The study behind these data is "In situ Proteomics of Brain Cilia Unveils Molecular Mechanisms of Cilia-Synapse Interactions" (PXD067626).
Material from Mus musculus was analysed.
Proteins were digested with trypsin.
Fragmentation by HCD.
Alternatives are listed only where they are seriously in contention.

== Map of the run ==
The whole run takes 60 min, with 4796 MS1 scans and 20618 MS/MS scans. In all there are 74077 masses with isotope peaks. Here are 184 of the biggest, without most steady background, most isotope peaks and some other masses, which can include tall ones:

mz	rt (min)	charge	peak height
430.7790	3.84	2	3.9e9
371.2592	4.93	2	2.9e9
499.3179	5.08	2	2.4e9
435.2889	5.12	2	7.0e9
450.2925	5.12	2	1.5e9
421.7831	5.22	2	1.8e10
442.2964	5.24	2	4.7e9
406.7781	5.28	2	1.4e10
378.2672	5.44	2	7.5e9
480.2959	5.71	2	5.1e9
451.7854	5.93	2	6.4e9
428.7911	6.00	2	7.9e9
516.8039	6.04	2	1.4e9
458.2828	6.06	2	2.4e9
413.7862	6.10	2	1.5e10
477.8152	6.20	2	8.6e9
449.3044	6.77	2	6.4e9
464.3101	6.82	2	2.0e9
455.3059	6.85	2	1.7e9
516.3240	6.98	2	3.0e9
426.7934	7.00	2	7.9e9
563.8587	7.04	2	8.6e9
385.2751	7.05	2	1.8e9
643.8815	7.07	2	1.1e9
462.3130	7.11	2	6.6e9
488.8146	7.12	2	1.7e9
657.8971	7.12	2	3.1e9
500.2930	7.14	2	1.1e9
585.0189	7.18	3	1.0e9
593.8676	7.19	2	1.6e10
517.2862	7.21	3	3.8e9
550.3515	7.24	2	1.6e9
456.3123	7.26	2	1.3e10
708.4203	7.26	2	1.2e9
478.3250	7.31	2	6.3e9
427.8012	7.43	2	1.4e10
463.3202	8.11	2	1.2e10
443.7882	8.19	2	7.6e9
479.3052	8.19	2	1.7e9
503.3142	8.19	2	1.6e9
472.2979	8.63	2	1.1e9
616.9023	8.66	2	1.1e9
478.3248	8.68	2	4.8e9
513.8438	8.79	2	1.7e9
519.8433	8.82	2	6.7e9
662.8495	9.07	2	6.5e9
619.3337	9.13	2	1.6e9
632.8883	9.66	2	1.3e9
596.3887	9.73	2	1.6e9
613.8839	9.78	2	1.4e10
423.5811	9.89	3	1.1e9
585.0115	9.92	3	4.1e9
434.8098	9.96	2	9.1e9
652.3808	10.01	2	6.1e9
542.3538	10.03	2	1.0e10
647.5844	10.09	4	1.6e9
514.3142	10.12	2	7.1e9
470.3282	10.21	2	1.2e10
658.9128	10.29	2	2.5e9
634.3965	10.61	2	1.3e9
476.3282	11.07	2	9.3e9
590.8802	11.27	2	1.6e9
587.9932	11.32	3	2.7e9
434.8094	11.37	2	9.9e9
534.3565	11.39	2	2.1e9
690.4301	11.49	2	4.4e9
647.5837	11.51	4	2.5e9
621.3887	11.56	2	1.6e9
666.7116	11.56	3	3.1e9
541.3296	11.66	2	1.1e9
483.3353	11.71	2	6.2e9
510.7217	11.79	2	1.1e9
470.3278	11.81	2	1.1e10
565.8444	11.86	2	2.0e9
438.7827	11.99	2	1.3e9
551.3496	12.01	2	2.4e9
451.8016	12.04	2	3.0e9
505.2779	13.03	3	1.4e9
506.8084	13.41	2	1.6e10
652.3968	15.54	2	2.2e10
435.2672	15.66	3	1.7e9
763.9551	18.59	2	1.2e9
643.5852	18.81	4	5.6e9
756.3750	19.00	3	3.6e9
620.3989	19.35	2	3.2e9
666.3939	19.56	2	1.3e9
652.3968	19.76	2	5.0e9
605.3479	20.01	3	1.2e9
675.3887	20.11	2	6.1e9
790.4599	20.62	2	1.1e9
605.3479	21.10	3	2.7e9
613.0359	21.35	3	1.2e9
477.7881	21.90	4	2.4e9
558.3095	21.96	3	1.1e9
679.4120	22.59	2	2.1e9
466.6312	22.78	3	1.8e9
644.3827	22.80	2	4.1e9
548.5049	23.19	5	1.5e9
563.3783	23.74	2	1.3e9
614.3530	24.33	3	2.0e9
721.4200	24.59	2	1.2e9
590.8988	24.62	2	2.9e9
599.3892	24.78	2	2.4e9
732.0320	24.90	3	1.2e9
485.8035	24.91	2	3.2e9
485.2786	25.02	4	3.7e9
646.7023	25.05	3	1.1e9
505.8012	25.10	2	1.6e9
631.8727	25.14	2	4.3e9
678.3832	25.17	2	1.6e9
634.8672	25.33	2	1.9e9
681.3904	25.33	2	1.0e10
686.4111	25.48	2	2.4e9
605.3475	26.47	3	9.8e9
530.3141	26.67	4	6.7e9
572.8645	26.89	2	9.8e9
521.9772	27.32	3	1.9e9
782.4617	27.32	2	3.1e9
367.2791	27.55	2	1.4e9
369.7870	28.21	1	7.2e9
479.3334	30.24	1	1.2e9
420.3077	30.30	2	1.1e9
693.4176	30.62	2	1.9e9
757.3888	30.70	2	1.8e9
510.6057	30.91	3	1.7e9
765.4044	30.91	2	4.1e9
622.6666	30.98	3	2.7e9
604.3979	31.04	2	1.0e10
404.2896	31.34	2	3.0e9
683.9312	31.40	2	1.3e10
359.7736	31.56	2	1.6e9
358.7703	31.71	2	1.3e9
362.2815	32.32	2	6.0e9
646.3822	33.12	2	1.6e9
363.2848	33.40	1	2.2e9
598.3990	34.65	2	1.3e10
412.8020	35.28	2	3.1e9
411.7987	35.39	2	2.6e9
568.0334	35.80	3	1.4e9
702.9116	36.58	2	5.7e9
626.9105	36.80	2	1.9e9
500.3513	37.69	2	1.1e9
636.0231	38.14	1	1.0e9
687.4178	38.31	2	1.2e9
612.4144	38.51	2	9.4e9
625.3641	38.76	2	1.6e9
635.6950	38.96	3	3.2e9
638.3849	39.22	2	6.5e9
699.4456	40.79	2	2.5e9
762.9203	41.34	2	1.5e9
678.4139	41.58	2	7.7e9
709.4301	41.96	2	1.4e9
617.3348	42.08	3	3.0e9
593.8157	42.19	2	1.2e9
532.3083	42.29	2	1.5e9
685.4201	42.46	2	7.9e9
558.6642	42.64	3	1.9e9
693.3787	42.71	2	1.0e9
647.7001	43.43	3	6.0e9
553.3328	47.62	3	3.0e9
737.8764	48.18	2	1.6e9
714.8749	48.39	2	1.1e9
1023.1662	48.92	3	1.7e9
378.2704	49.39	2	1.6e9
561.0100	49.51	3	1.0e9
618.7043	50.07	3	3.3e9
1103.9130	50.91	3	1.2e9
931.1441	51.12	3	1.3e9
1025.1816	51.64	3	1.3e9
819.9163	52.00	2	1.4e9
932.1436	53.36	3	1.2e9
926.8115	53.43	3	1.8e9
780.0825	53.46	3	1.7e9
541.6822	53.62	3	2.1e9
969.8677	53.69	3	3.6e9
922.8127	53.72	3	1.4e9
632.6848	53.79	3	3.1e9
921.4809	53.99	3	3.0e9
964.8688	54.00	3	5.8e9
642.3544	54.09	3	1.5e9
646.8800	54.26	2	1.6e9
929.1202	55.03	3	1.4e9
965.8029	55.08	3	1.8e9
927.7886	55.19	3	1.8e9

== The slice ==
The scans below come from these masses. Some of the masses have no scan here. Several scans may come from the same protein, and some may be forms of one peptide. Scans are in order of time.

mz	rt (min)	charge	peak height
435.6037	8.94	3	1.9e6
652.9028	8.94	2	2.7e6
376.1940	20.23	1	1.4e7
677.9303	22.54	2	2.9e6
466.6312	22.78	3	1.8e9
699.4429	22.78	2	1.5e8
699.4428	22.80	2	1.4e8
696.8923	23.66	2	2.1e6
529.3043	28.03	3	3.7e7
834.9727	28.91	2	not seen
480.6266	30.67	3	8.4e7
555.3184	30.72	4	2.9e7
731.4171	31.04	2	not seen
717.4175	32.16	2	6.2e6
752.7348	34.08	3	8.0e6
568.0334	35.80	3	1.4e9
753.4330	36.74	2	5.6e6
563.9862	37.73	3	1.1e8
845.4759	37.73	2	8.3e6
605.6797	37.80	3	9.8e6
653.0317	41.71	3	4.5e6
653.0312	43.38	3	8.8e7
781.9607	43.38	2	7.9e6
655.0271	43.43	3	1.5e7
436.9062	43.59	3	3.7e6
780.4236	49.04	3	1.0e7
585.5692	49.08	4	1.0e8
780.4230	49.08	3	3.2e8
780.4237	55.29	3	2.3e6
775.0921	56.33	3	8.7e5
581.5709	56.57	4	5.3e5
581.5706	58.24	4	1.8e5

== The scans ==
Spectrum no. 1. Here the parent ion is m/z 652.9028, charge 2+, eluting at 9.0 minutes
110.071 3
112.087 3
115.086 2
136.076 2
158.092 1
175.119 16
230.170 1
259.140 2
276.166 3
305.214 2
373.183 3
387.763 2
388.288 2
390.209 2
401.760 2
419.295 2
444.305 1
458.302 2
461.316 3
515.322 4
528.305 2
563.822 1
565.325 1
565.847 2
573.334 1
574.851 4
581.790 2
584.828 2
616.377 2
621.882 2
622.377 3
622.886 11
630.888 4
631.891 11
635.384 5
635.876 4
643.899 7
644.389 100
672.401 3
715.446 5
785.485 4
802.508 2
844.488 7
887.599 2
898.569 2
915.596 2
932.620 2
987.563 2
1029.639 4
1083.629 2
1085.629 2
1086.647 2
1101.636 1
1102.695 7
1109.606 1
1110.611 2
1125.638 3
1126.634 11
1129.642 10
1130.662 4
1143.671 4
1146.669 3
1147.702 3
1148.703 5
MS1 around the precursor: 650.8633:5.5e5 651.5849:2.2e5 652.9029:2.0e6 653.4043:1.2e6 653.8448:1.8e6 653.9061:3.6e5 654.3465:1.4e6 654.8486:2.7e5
Shortlist:
  [+304.2071]-REVIINTR, 99%
Marked peaks: 112.09 = imm R-NH3; 158.09 = y1-NH3; 175.12 = y1; 259.14 = y2-NH3; 276.17 = y2; 305.21 = whole tag; 373.18 = y3-NH3; 390.21 = y3; 401.76 = b4++; 458.30 = b5++; 461.32 = b1; 515.32 = b6++; 565.85 = b7++; 573.33 = b2-NH3; 616.38 = y5; 643.90 = precursor-H2O++; 644.39 = precursor-NH3++; 672.40 = b3-NH3; 715.45 = y6; 785.49 = b4-NH3; 802.51 = b4; 844.49 = y7; 887.60 = a5; 898.57 = b5-NH3; 915.60 = b5; 1029.64 = b6

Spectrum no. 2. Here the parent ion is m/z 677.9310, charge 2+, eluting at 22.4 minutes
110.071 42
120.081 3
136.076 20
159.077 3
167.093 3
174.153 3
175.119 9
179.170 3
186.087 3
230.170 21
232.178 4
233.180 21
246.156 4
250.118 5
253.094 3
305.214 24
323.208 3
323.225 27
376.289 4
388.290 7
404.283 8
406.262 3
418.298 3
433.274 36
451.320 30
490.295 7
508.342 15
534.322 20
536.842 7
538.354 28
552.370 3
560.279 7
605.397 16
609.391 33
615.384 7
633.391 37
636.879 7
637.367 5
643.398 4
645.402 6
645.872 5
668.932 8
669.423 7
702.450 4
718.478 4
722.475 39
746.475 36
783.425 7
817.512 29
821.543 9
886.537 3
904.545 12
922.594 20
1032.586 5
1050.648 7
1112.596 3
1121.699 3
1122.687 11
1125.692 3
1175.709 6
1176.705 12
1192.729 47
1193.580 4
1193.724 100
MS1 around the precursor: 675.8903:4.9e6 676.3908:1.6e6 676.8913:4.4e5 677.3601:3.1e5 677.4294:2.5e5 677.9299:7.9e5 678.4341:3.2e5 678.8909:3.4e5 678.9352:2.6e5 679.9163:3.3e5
Shortlist:
  [+304.2071]-QTVLASK[+304.2071], 99%
Marked peaks: 159.08 = int(AS); 305.21 = whole tag; 433.27 = b1; 451.32 = y1; 534.32 = b2; 538.35 = y2; 605.40 = a3; 609.39 = y3; 615.38 = b3-H2O; 633.39 = b3; 668.93 = precursor-H2O++; 669.42 = precursor-NH3++; 718.48 = a4; 722.48 = y4; 746.48 = b4; 817.51 = b5; 821.54 = y5; 886.54 = b6-H2O; 904.55 = b6; 922.59 = y6

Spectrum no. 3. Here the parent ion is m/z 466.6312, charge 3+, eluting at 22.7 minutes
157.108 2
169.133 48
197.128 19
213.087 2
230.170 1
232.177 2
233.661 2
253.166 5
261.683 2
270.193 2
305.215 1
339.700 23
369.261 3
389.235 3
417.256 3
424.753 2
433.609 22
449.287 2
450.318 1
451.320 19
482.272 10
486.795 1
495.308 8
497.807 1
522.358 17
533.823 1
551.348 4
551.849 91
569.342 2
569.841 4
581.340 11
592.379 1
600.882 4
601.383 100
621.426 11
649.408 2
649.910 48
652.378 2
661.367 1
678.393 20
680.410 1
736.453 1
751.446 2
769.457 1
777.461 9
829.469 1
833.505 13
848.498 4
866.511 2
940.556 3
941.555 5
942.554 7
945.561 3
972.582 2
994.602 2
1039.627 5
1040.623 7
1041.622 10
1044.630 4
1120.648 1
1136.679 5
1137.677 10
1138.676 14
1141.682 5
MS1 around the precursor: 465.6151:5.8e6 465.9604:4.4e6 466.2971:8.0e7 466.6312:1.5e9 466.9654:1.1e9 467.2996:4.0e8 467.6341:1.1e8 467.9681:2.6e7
Shortlist:
  VPVIRPDVAK[+304.2071], 99%
Marked peaks: 169.13 = a2; 197.13 = b2; 213.09 = int(PD); 253.17 = y2-NH3++; 261.68 = y2++; 270.19 = int(IR); 305.22 = whole tag; 369.26 = int(VIR); 389.24 = b7++; 417.26 = y5++; 433.61 = y9+++; 451.32 = y1; 482.27 = int(IRPD); 486.80 = y6-NH3++; 495.31 = y6++; 522.36 = y2; 551.85 = y7++; 592.38 = y8-H2O++; 601.38 = y8++; 621.43 = y3; 649.91 = y9++; 678.39 = int(PVIRPD); 736.45 = y4; 777.46 = b7; 833.51 = y5; 972.58 = y6-NH3

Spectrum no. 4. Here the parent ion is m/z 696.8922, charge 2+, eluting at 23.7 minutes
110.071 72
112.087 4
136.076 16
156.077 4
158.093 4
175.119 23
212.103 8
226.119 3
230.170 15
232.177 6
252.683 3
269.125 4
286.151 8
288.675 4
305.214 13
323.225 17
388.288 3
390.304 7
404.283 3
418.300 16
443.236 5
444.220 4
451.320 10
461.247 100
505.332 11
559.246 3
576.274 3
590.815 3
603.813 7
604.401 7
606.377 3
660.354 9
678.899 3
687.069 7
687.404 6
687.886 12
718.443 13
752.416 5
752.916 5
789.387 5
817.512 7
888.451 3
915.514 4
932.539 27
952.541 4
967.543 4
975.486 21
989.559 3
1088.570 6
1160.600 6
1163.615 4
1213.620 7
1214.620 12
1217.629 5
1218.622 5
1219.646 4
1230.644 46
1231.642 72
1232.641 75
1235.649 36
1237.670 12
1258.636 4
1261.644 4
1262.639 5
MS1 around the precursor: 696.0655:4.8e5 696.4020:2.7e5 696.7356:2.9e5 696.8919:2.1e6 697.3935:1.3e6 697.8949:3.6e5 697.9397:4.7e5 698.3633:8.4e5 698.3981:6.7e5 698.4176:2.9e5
Shortlist:
  [+304.2071]-LSVNVDGTQR, 99%
Marked peaks: 112.09 = imm R-NH3; 158.09 = y1-NH3; 175.12 = y1; 286.15 = y2-NH3; 305.21 = whole tag; 390.30 = a1; 418.30 = b1; 443.24 = y4-H2O; 444.22 = y4-NH3; 461.25 = y4; 505.33 = b2; 559.25 = y5-NH3; 576.27 = y5; 604.40 = b3; 687.89 = precursor-H2O++; 718.44 = b4; 789.39 = y7; 817.51 = b5; 888.45 = y8; 915.51 = b6-NH3; 932.54 = b6; 975.49 = y9; 989.56 = b7

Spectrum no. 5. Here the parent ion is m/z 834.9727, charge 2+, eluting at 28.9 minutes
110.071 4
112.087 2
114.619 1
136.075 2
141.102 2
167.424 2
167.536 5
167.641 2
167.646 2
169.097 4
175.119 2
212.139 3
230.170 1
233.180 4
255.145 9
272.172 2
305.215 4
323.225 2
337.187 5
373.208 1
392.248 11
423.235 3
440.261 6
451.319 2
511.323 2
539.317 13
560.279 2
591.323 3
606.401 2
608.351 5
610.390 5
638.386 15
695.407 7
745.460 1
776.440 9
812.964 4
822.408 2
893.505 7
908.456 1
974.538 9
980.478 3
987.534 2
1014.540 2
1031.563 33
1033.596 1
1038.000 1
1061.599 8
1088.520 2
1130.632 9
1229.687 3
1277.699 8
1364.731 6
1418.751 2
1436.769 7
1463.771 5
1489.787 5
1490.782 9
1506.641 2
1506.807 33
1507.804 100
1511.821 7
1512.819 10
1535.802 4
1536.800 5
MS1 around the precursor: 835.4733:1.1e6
Shortlist:
  [+304.2071]-SFVGPTPAPAPAPR, 99%
Marked peaks: 112.09 = imm R-NH3; 175.12 = y1; 255.15 = y2-NH3; 272.17 = y2; 305.22 = whole tag; 337.19 = int(PAPA); 392.25 = b1; 423.24 = y4-NH3; 440.26 = y4; 511.32 = a2; 539.32 = b2; 591.32 = y6-NH3; 608.35 = y6; 610.39 = a3; 638.39 = b3; 695.41 = b4; 776.44 = y8; 893.51 = b6; 974.54 = y10; 1014.54 = y11-NH3; 1031.56 = y11; 1033.60 = a8; 1061.60 = b8; 1130.63 = y12; 1229.69 = b10; 1277.70 = y13

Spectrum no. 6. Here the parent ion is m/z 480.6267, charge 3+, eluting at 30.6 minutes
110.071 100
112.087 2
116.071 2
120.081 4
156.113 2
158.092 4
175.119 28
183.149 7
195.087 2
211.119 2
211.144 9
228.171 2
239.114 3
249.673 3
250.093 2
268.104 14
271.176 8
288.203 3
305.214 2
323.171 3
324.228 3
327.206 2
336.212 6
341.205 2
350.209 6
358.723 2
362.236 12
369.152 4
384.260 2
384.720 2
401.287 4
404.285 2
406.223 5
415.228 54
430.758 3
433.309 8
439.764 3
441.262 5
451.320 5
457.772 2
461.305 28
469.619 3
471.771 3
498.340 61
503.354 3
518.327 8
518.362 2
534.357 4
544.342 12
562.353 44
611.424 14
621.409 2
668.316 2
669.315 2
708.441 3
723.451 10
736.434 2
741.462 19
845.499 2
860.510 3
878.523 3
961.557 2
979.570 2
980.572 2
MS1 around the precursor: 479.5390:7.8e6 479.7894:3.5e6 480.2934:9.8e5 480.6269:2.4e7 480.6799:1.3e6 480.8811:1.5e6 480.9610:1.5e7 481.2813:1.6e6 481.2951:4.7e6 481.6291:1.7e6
Shortlist: not identified

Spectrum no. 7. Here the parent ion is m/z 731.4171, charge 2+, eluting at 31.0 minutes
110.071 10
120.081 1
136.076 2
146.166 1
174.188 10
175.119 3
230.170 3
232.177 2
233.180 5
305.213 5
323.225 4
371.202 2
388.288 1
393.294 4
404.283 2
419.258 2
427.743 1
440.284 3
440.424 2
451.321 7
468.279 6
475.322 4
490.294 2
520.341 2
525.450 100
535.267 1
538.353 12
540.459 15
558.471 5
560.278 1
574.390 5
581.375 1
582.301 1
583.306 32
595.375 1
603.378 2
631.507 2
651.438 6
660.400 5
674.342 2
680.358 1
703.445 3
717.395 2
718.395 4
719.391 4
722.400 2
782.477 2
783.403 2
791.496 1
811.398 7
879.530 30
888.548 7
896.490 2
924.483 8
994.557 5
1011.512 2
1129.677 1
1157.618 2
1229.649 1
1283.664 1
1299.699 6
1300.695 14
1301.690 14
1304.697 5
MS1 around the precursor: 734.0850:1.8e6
Shortlist:
  [+304.2071]-YDPMISK[+304.2071], 99%
Marked peaks: 136.08 = imm Y; 305.21 = whole tag; 440.28 = a1; 451.32 = y1; 468.28 = b1; 520.34 = y2-H2O; 538.35 = y2; 583.31 = b2; 651.44 = y3; 680.36 = b3; 782.48 = y4; 783.40 = a4; 811.40 = b4; 879.53 = y5; 896.49 = a5; 924.48 = b5; 994.56 = y6; 1011.51 = b6

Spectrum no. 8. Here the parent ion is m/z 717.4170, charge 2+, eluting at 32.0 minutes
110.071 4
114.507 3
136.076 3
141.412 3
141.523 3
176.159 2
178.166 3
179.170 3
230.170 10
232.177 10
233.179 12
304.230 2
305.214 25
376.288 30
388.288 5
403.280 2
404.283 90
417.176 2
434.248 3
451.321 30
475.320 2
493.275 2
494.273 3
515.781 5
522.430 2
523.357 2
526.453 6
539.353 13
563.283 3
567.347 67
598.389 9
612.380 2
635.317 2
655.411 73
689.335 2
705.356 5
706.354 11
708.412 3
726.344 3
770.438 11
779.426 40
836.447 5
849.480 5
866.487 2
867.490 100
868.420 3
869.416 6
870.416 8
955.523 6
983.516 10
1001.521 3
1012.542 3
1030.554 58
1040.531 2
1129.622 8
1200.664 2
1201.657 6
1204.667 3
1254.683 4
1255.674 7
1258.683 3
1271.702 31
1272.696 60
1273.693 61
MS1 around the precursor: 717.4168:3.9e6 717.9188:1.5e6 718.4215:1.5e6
Shortlist:
  [+304.2071]-VYPDGFK[+304.2071], 99%
Marked peaks: 136.08 = imm Y; 305.21 = whole tag; 376.29 = a1; 404.28 = b1; 417.18 = int(PDGF); 434.25 = y5++; 451.32 = y1; 515.78 = y6++; 539.35 = a2; 567.35 = b2; 598.39 = y2; 655.41 = y3; 708.41 = precursor-H2O++; 770.44 = y4; 779.43 = b4; 836.45 = b5; 849.48 = y5-H2O; 867.49 = y5; 955.52 = a6; 983.52 = b6; 1012.54 = y6-H2O; 1030.55 = y6

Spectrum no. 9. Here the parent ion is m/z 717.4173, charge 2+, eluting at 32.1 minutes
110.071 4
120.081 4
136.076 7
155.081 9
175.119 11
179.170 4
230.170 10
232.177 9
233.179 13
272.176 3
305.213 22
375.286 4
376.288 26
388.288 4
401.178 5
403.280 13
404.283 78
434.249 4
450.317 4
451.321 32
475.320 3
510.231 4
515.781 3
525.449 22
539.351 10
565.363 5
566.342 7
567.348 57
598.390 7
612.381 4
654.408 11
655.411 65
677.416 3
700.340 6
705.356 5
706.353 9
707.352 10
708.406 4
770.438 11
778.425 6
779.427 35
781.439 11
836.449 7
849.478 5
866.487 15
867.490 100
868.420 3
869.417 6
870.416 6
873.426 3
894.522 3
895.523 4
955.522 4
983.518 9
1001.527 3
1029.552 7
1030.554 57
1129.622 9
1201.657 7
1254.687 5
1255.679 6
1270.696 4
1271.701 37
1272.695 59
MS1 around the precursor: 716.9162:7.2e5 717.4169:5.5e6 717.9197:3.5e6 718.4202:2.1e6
The same precursor as scan 8 and at about the same time. The peaks in common include scan 8's y1, y2, y3, y4, y5, y5++, y6 and y6++.
Shortlist:
  [+304.2071]-VYPDGFK[+304.2071], 99%
Marked peaks: 120.08 = imm F; 136.08 = imm Y; 305.21 = whole tag; 376.29 = a1; 404.28 = b1; 434.25 = y5++; 451.32 = y1; 515.78 = y6++; 539.35 = a2; 567.35 = b2; 598.39 = y2; 655.41 = y3; 770.44 = y4; 779.43 = b4; 836.45 = b5; 849.48 = y5-H2O; 867.49 = y5; 955.52 = a6; 983.52 = b6; 1030.55 = y6

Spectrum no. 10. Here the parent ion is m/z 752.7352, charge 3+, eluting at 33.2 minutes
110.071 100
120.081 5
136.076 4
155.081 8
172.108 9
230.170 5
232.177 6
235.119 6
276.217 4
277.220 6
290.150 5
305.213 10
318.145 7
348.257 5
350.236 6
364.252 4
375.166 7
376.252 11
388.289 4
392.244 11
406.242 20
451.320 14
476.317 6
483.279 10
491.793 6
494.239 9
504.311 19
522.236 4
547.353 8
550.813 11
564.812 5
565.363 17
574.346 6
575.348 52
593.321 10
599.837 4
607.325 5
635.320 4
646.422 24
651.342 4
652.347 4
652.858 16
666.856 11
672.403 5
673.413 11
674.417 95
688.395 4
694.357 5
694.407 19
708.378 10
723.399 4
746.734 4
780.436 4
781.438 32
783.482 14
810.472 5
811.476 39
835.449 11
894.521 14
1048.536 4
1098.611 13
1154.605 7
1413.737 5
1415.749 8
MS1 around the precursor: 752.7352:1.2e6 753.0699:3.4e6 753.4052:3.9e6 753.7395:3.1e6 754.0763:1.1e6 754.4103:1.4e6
Shortlist:
  [+304.2071]-AQAEHPGYGFLSENK[+304.2071], 75%
  anything else, 25%
Marked peaks: 110.07 = imm H; 120.08 = imm F; 136.08 = imm Y; 155.08 = int(PG); 235.12 = int(HP); 305.21 = whole tag; 318.15 = int(PGY); 348.26 = a1; 375.17 = int(PGYG); 376.25 = b1; 451.32 = y1; 476.32 = a2; 504.31 = b2; 522.24 = int(PGYGF); 547.35 = a3; 565.36 = y2; 575.35 = b3; 635.32 = int(PGYGFL); 651.34 = y9-NH3++; 694.41 = y3; 708.38 = y10++; 746.73 = precursor-H2O+++; 781.44 = y4; 894.52 = y5; 1098.61 = y7; 1415.75 = y10

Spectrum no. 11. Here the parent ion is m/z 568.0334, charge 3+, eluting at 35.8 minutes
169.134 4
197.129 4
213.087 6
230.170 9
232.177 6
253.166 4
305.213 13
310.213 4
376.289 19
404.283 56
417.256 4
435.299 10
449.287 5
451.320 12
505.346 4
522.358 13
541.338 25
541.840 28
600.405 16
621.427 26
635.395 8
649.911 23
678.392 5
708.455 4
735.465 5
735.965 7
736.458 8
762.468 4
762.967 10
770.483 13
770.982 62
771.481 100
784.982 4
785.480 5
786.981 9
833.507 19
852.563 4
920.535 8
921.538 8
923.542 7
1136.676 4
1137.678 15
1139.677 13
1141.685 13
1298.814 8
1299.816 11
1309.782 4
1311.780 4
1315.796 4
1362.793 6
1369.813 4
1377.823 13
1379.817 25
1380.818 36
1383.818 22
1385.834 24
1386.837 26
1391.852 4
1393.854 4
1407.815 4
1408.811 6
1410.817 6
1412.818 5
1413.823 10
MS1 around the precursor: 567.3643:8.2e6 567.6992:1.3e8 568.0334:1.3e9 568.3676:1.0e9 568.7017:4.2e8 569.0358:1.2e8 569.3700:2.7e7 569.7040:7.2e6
Against scan 3, the neutral mass is about 304.21 Da heavier. Recurring here: that scan's y1, y2, y3, y4, y5, y5++ and y9++. Shifted by that mass, divided by the ion's charge: that scan's b7++ to 541.34.
Shortlist:
  [+304.2071]-VPVIRPDVAK[+304.2071], 99%
Marked peaks: 253.17 = y2-NH3++; 305.21 = whole tag; 310.21 = int(PVI); 376.29 = a1; 404.28 = b1; 417.26 = y5++; 435.30 = b5++; 451.32 = y1; 522.36 = y2; 541.34 = b7++; 541.84 = b7++ M+1; 600.41 = b3; 621.43 = y3; 649.91 = y9++; 678.39 = int(PVIRPD); 736.46 = y4; 833.51 = y5; 852.56 = b5-NH3; 1298.81 = y9; 1299.82 = y9 M+1

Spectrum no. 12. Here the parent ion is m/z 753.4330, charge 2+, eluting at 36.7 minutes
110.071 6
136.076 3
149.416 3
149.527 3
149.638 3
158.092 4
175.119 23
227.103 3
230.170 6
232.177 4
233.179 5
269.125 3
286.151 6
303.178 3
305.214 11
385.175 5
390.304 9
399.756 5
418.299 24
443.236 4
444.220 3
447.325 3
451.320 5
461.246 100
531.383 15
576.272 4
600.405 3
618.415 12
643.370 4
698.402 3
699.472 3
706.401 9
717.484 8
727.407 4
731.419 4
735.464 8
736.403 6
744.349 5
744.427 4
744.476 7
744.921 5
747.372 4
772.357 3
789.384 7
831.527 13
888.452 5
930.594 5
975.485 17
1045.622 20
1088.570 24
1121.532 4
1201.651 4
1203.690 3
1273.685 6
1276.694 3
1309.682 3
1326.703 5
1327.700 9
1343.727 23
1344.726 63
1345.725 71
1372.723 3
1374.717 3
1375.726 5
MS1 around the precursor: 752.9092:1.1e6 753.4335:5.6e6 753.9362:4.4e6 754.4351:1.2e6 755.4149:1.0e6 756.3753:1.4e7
Relative to scan 4, the neutral mass is about 113.08 Da heavier. Shared peaks include scan 4's b1, y1, y4, y5, y7, y8 and y9. Moved by the same mass: that scan's b2 to 618.42 (b3 here), b3 to 717.48 (b4 here), b4 to 831.53 (b5 here), b5 to 930.59 (b6 here), b6 to 1045.62 (b7 here).
Shortlist:
  [+304.2071]-LLSVNVDGTQR, 99%
Marked peaks: 158.09 = y1-NH3; 175.12 = y1; 286.15 = y2-NH3; 303.18 = y2; 305.21 = whole tag; 390.30 = a1; 418.30 = b1; 443.24 = y4-H2O; 444.22 = y4-NH3; 461.25 = y4; 531.38 = b2; 576.27 = y5; 600.41 = b3-H2O; 618.42 = b3; 699.47 = b4-H2O; 717.48 = b4; 744.43 = precursor-H2O++; 744.92 = precursor-NH3++; 772.36 = y7-NH3; 789.38 = y7; 831.53 = b5; 888.45 = y8; 930.59 = b6; 975.49 = y9; 1045.62 = b7; 1088.57 = y10; 1203.69 = b9

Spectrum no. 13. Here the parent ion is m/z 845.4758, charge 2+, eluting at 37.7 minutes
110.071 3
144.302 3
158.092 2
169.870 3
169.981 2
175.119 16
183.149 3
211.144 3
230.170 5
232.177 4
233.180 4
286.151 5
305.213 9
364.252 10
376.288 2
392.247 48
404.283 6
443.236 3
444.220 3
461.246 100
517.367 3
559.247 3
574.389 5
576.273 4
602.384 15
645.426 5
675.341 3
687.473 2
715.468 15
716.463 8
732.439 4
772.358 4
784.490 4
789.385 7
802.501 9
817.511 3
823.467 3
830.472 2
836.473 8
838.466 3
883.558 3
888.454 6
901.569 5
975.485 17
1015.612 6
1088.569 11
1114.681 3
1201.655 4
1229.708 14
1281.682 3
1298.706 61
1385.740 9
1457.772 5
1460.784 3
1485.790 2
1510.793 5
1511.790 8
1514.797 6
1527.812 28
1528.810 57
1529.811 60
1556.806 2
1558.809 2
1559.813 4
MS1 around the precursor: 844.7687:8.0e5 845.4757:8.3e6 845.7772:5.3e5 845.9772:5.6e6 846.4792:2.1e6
Compared with scan 12, the neutral mass is about 184.09 Da heavier. Recurring here: that scan's y1, y4, y5, y7, y8, y9 and y10. Shifted by that mass: scan 12's b1 to 602.38 (b3 here), b2 to 715.47 (b4 here), b3 to 802.50 (b5 here), b4 to 901.57 (b6 here), b5 to 1015.61 (b7 here).
Shortlist:
  [+304.2071]-SPLLSVNVDGTQR, 99%
Marked peaks: 158.09 = y1-NH3; 175.12 = y1; 183.15 = int(PL-CO); 211.14 = int(PL); 286.15 = y2-NH3; 305.21 = whole tag; 364.25 = a1; 392.25 = b1; 443.24 = y4-H2O; 444.22 = y4-NH3; 461.25 = y4; 559.25 = y5-NH3; 574.39 = a3; 576.27 = y5; 602.38 = b3; 675.34 = y6; 687.47 = a4; 715.47 = b4; 772.36 = y7-NH3; 784.49 = b5-H2O; 789.39 = y7; 802.50 = b5; 836.47 = precursor-H2O++; 883.56 = b6-H2O; 888.45 = y8; 901.57 = b6; 975.49 = y9; 1015.61 = b7; 1088.57 = y10; 1114.68 = b8; 1201.66 = y11; 1229.71 = b9; 1281.68 = y12-NH3; 1298.71 = y12

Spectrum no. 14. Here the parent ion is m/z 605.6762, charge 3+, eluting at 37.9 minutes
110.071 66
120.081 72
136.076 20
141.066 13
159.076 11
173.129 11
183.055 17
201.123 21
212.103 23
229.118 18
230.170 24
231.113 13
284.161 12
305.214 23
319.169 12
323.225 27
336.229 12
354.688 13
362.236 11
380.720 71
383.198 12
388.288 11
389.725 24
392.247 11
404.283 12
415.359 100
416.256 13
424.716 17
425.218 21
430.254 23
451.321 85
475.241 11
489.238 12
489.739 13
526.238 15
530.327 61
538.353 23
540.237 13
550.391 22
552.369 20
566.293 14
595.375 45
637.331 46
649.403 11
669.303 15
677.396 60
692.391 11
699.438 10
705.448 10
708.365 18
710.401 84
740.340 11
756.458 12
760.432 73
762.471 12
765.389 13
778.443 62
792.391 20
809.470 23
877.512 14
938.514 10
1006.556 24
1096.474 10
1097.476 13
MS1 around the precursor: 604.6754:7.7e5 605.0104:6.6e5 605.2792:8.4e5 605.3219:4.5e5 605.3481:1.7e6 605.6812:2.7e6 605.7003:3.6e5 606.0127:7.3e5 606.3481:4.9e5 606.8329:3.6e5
Shortlist:
  [+304.2071]-GPAFTVEVDGSK[+304.2071], 99%
Marked peaks: 120.08 = imm F; 173.13 = int(TV-CO); 201.12 = int(TV); 229.12 = int(VE); 305.21 = whole tag; 362.24 = b1; 451.32 = y1; 530.33 = b3; 538.35 = y2; 595.38 = y3; 649.40 = a4; 677.40 = b4; 692.39 = y4-H2O; 710.40 = y4; 760.43 = b5-H2O; 778.44 = b5; 809.47 = y5; 877.51 = b6; 938.51 = y6; 1006.56 = b7

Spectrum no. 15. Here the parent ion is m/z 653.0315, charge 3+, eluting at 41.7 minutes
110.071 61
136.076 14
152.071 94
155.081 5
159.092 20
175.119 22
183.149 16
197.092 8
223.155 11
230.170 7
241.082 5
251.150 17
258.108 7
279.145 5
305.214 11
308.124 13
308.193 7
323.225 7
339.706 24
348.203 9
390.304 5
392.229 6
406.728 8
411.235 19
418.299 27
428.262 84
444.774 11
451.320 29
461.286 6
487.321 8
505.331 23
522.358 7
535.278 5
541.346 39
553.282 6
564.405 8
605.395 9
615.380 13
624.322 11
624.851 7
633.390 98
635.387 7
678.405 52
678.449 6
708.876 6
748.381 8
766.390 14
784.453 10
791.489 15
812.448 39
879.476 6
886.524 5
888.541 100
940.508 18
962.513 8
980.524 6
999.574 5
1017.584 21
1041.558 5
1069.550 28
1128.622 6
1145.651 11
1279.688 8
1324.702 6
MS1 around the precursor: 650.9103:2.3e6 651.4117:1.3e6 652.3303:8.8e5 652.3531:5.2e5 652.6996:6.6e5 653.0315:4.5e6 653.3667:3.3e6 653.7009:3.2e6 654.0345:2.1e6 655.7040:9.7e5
Shortlist: no reliable match

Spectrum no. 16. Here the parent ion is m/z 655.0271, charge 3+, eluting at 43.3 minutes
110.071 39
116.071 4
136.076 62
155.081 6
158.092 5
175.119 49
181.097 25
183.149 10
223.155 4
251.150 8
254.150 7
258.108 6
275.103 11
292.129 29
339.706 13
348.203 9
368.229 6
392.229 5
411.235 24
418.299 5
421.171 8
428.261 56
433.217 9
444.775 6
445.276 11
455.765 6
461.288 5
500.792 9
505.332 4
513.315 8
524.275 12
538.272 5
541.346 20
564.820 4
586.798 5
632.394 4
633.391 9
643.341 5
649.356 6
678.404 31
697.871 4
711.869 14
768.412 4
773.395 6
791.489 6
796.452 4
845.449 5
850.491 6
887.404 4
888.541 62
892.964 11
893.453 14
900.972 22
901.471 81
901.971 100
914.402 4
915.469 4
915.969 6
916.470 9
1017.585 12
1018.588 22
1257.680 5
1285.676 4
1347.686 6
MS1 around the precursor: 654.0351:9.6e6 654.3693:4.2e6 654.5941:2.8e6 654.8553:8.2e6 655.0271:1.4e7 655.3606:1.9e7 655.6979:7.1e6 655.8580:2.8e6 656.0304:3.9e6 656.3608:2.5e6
Shortlist:
  [+304.2071]-LSQYQEPIHLPGVR and a sodium ion in place of a proton (+21.982 Da), position not fixed by the fragments, 90%
Marked peaks: 110.07 = imm H; 136.08 = imm Y; 155.08 = int(PG); 158.09 = y1-NH3; 175.12 = y1; 223.16 = int(IH-CO); 251.15 = int(IH); 254.15 = int(PGV); 292.13 = int(QY); 339.71 = y6++; 348.20 = int(PIH); 411.24 = y4-NH3; 418.30 = b1; 428.26 = y4; 444.78 = y8++; 461.29 = int(PIHL); 505.33 = b2; 541.35 = y5; 633.39 = b3; 649.36 = precursor-NH3+++; 678.40 = y6; 711.87 = b9++; 768.41 = b10++; 773.40 = y13++; 791.49 = y7; 796.45 = b4; 845.45 = b12++; 888.54 = y8; 1257.68 = a8; 1285.68 = b8

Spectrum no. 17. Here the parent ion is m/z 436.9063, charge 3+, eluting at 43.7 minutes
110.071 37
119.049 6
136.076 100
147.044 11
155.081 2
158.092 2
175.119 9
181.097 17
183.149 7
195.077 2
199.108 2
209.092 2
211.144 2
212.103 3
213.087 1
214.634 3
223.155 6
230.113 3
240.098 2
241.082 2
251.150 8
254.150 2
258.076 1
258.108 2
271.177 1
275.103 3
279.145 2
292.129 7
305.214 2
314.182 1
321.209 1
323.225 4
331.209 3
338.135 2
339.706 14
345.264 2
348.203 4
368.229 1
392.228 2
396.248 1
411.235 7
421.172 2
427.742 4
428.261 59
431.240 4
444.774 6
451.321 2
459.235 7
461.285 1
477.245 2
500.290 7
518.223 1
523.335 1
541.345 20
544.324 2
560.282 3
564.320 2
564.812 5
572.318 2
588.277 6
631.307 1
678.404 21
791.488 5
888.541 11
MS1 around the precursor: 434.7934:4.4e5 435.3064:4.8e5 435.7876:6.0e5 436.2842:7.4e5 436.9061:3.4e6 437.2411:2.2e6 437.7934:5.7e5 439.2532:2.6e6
Shortlist:
  [+304.2071]-HVHLDNNR, 65%
  anything else, 35%
Marked peaks: 110.07 = imm H; 158.09 = y1-NH3; 175.12 = y1; 271.18 = b2++; 305.21 = whole tag; 339.71 = b3++; 396.25 = b4++; 431.24 = precursor-NH3+++; 523.34 = b2-H2O; 541.35 = b2; 678.40 = b3; 791.49 = b4

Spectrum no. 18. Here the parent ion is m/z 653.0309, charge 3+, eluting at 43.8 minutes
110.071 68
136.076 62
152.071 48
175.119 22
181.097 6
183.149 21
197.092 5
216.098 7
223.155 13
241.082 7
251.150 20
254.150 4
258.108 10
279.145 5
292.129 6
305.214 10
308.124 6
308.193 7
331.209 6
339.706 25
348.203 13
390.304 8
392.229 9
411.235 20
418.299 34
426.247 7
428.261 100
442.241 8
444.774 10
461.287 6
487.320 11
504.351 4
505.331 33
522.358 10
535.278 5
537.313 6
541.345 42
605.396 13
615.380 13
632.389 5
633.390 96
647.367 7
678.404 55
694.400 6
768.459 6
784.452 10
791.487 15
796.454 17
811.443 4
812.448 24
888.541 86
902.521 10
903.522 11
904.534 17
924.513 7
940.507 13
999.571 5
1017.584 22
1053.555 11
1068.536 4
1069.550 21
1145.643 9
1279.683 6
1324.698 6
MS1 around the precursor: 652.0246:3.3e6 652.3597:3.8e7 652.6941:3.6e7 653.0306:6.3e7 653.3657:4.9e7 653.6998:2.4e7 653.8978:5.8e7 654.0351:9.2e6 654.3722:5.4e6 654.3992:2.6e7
Shortlist: no confident match

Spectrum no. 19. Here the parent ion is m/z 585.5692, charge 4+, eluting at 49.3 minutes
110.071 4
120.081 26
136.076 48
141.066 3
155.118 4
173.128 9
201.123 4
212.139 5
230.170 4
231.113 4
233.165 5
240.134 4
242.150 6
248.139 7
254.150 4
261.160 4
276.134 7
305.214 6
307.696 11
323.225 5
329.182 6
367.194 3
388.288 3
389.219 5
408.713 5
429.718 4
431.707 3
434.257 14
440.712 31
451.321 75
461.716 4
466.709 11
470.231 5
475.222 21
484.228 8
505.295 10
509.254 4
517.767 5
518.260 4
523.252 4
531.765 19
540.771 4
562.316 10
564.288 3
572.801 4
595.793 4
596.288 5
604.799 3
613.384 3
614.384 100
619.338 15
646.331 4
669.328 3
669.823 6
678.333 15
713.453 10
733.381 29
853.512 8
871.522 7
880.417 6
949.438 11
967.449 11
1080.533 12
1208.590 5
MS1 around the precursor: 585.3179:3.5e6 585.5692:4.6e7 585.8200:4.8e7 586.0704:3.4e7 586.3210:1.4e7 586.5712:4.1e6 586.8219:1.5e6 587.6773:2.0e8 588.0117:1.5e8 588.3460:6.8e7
Shortlist:
  [+304.2071]-EAGGNM[+15.9949]SIQFLGTVYK[+304.2071], 99%
Marked peaks: 120.08 = imm F; 136.08 = imm Y; 173.13 = int(SI-CO); 201.12 = int(SI); 233.17 = int(FL-CO); 242.15 = int(IQ); 248.14 = int(QF-CO); 261.16 = int(FL); 276.13 = int(QF); 305.21 = whole tag; 307.70 = y2++; 329.18 = int(SIQ); 389.22 = int(IQF); 434.26 = b1; 451.32 = y1; 505.30 = b2; 562.32 = b3; 614.38 = y2; 619.34 = b4; 713.45 = y3; 733.38 = b5; 853.51 = y5-H2O; 871.52 = y5; 880.42 = b6; 949.44 = b7-H2O; 967.45 = b7; 1080.53 = b8; 1208.59 = b9

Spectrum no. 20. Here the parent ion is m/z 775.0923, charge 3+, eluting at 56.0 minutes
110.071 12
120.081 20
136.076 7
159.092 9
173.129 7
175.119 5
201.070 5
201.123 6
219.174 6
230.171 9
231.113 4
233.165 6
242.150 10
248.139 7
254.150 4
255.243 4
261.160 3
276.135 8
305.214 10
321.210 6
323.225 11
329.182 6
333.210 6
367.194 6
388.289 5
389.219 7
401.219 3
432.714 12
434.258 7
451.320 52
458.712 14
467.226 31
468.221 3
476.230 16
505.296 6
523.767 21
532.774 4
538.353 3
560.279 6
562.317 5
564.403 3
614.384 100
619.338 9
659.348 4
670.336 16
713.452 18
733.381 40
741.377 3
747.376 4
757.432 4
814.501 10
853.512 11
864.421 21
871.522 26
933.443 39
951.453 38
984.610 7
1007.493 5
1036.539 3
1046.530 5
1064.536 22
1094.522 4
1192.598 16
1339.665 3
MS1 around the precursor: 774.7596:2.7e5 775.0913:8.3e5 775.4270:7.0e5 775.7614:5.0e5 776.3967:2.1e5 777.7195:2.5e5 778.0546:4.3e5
Relative to scan 19, this peptide measures about 15.99 Da lighter. Shared peaks include that scan's b2, b3, b4, b5, y1, y2, y3 and y5. Moved by the same mass: that scan's b6 to 864.42, b7 to 951.45, b8 to 1064.54, b9 to 1192.60.
Shortlist:
  [+304.2071]-EAGGNMSIQFLGTVYK[+304.2071], 99%
Marked peaks: 120.08 = imm F; 136.08 = imm Y; 173.13 = int(SI-CO); 201.12 = int(SI); 233.17 = int(FL-CO); 242.15 = int(IQ); 248.14 = int(QF-CO); 261.16 = int(FL); 276.14 = int(QF); 305.21 = whole tag; 329.18 = int(SIQ); 389.22 = int(IQF); 434.26 = b1; 451.32 = y1; 505.30 = b2; 562.32 = b3; 614.38 = y2; 619.34 = b4; 713.45 = y3; 733.38 = b5; 814.50 = y4; 853.51 = y5-H2O; 864.42 = b6; 871.52 = y5; 933.44 = b7-H2O; 951.45 = b7; 984.61 = y6; 1036.54 = a8; 1046.53 = b8-H2O; 1064.54 = b8; 1192.60 = b9; 1339.67 = b10

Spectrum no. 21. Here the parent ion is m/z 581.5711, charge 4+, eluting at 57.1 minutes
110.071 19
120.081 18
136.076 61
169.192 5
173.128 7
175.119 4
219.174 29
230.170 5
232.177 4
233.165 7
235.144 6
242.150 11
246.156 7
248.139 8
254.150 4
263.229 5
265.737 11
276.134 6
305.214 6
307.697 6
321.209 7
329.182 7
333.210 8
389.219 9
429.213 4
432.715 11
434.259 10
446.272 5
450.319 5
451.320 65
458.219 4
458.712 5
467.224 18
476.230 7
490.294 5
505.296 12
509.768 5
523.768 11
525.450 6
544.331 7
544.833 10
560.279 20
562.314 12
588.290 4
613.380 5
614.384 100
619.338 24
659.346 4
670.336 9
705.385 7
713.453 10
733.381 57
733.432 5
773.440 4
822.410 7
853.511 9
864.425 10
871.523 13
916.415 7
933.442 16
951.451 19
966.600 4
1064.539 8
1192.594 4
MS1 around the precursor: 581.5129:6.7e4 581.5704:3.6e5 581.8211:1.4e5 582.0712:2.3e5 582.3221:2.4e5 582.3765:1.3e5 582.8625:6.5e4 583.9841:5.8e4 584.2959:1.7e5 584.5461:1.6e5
Same neutral mass as scan 20, at another charge. Shared peaks include scan 20's b6, b7, b8, b9, y1, y2, y3 and y5.
Shortlist:
  [+304.2071]-EAGGNMSIQFLGTVYK[+304.2071], 99%
Marked peaks: 120.08 = imm F; 136.08 = imm Y; 242.15 = int(IQ); 248.14 = int(QF-CO); 276.13 = int(QF); 305.21 = whole tag; 307.70 = y2++; 329.18 = int(SIQ); 389.22 = int(IQF); 434.26 = b1; 451.32 = y1; 505.30 = b2; 562.31 = b3; 614.38 = y2; 619.34 = b4; 705.39 = a5; 713.45 = y3; 733.38 = b5; 853.51 = y5-H2O; 864.43 = b6; 871.52 = y5; 933.44 = b7-H2O; 951.45 = b7; 966.60 = y6-H2O; 1064.54 = b8; 1192.59 = b9

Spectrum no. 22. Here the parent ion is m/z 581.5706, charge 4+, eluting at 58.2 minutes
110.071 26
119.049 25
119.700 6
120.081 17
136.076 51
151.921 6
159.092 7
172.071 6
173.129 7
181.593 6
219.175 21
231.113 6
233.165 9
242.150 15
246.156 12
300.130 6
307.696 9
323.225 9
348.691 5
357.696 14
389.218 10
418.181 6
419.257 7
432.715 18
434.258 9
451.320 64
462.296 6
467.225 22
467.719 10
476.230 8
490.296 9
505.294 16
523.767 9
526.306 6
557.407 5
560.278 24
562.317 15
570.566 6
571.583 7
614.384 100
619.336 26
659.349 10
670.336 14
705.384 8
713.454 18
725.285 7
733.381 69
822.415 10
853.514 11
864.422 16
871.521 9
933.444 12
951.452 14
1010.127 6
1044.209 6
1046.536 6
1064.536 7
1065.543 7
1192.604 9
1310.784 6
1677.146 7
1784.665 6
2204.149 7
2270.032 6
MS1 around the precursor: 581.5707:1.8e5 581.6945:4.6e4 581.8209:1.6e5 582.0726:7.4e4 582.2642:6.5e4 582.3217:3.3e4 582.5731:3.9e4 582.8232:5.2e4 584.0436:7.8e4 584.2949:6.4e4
Same neutral mass as scan 20, at another charge, but 2 min later. Shared peaks include that scan's b6, b7, b8, b9, y1, y2, y3 and y5.
Shortlist:
  [+304.2071]-EAGGNMSIQFLGTVYK[+304.2071], 99%
Marked peaks: 120.08 = imm F; 136.08 = imm Y; 172.07 = int(GN); 242.15 = int(IQ); 300.13 = int(AGGN); 307.70 = y2++; 389.22 = int(IQF); 434.26 = b1; 451.32 = y1; 505.29 = b2; 562.32 = b3; 614.38 = y2; 619.34 = b4; 705.38 = a5; 713.45 = y3; 733.38 = b5; 853.51 = y5-H2O; 864.42 = b6; 871.52 = y5; 933.44 = b7-H2O; 951.45 = b7; 1046.54 = b8-H2O; 1064.54 = b8; 1065.54 = b8 M+1; 1192.60 = b9

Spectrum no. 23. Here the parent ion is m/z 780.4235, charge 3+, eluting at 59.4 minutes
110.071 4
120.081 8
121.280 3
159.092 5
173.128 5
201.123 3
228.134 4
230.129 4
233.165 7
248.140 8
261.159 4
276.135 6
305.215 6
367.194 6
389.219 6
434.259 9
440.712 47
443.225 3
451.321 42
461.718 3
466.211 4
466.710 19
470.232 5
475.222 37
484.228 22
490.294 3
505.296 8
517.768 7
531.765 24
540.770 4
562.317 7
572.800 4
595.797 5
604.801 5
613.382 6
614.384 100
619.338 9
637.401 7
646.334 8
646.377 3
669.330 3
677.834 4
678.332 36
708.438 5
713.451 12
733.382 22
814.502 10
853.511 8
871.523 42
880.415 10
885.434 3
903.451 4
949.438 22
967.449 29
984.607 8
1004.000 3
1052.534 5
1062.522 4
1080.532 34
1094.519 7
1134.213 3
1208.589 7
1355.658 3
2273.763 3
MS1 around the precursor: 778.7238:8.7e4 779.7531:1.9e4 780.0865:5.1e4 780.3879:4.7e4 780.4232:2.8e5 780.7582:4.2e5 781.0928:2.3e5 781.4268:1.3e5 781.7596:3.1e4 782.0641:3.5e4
The same neutral mass as scan 19, at another charge, but 10 min later. The peaks in common include that scan's b6, b7, b8, b9, y1, y2, y3 and y5.
Shortlist:
  [+304.2071]-EAGGNM[+15.9949]SIQFLGTVYK[+304.2071], 99%
Marked peaks: 120.08 = imm F; 173.13 = int(SI-CO); 201.12 = int(SI); 233.17 = int(FL-CO); 248.14 = int(QF-CO); 261.16 = int(FL); 276.14 = int(QF); 305.22 = whole tag; 389.22 = int(IQF); 434.26 = b1; 451.32 = y1; 505.30 = b2; 562.32 = b3; 614.38 = y2; 619.34 = b4; 713.45 = y3; 733.38 = b5; 814.50 = y4; 853.51 = y5-H2O; 871.52 = y5; 880.42 = b6; 903.45 = b7-CH4SO; 949.44 = b7-H2O; 967.45 = b7; 984.61 = y6; 1052.53 = a8; 1062.52 = b8-H2O; 1080.53 = b8; 1208.59 = b9; 1355.66 = b10

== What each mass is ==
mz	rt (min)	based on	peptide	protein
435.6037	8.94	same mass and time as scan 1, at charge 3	[+304.2071]-REVIINTR	Pcca
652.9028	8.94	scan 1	[+304.2071]-REVIINTR	Pcca
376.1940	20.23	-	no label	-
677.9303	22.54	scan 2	[+304.2071]-QTVLASK[+304.2071]	Eif3c
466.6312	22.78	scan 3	VPVIRPDVAK[+304.2071]	Pcca
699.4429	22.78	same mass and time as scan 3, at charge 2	VPVIRPDVAK[+304.2071]	Pcca
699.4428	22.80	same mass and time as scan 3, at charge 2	VPVIRPDVAK[+304.2071]	Pcca
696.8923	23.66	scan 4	[+304.2071]-LSVNVDGTQR	Pcca
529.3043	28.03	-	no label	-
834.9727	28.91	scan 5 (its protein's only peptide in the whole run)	[+304.2071]-SFVGPTPAPAPAPR	Phactr4 (rests on one peptide)
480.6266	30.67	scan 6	no label	-
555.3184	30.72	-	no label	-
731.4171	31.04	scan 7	[+304.2071]-YDPMISK[+304.2071]	Pcca
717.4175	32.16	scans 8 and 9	[+304.2071]-VYPDGFK[+304.2071]	Pcca
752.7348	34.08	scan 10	[+304.2071]-AQAEHPGYGFLSENK[+304.2071] (uncertain)	-
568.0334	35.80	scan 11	[+304.2071]-VPVIRPDVAK[+304.2071]	Pcca
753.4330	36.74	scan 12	[+304.2071]-LLSVNVDGTQR	Pcca
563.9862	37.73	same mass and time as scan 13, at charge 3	[+304.2071]-SPLLSVNVDGTQR	Pcca
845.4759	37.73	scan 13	[+304.2071]-SPLLSVNVDGTQR	Pcca
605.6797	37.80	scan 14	[+304.2071]-GPAFTVEVDGSK[+304.2071]	Pcca
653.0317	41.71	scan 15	no label	-
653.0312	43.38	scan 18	no label	-
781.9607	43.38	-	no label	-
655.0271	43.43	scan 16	[+304.2071]-LSQYQEPIHLPGVR, carrying a sodium ion in place of a proton (+21.982 Da) at an undetermined site	Pcca
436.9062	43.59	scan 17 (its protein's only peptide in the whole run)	[+304.2071]-HVHLDNNR (uncertain)	Chad, if the peptide is right (rests on one peptide)
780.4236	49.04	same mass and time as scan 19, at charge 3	[+304.2071]-EAGGNM[+15.9949]SIQFLGTVYK[+304.2071]	Pcca
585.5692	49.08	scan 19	[+304.2071]-EAGGNM[+15.9949]SIQFLGTVYK[+304.2071]	Pcca
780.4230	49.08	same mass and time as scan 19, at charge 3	[+304.2071]-EAGGNM[+15.9949]SIQFLGTVYK[+304.2071]	Pcca
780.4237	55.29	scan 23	[+304.2071]-EAGGNM[+15.9949]SIQFLGTVYK[+304.2071]	Pcca
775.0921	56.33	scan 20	[+304.2071]-EAGGNMSIQFLGTVYK[+304.2071]	Pcca
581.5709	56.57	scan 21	[+304.2071]-EAGGNMSIQFLGTVYK[+304.2071]	Pcca
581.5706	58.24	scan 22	[+304.2071]-EAGGNMSIQFLGTVYK[+304.2071]	Pcca

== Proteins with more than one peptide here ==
- Scans 1, 3, 4, 7, 8, 9, 11, 12, 13, 14, 16, 19, 20, 21, 22 and 23: 10 peptides of Propionyl-CoA carboxylase alpha chain, mitochondrial (Pcca, Q91ZA3). These scans cover residues 413-426, 441-447, 482-489, 503-509, 545-554, 574-585, 596-608 and 616-631 of its 724 residues.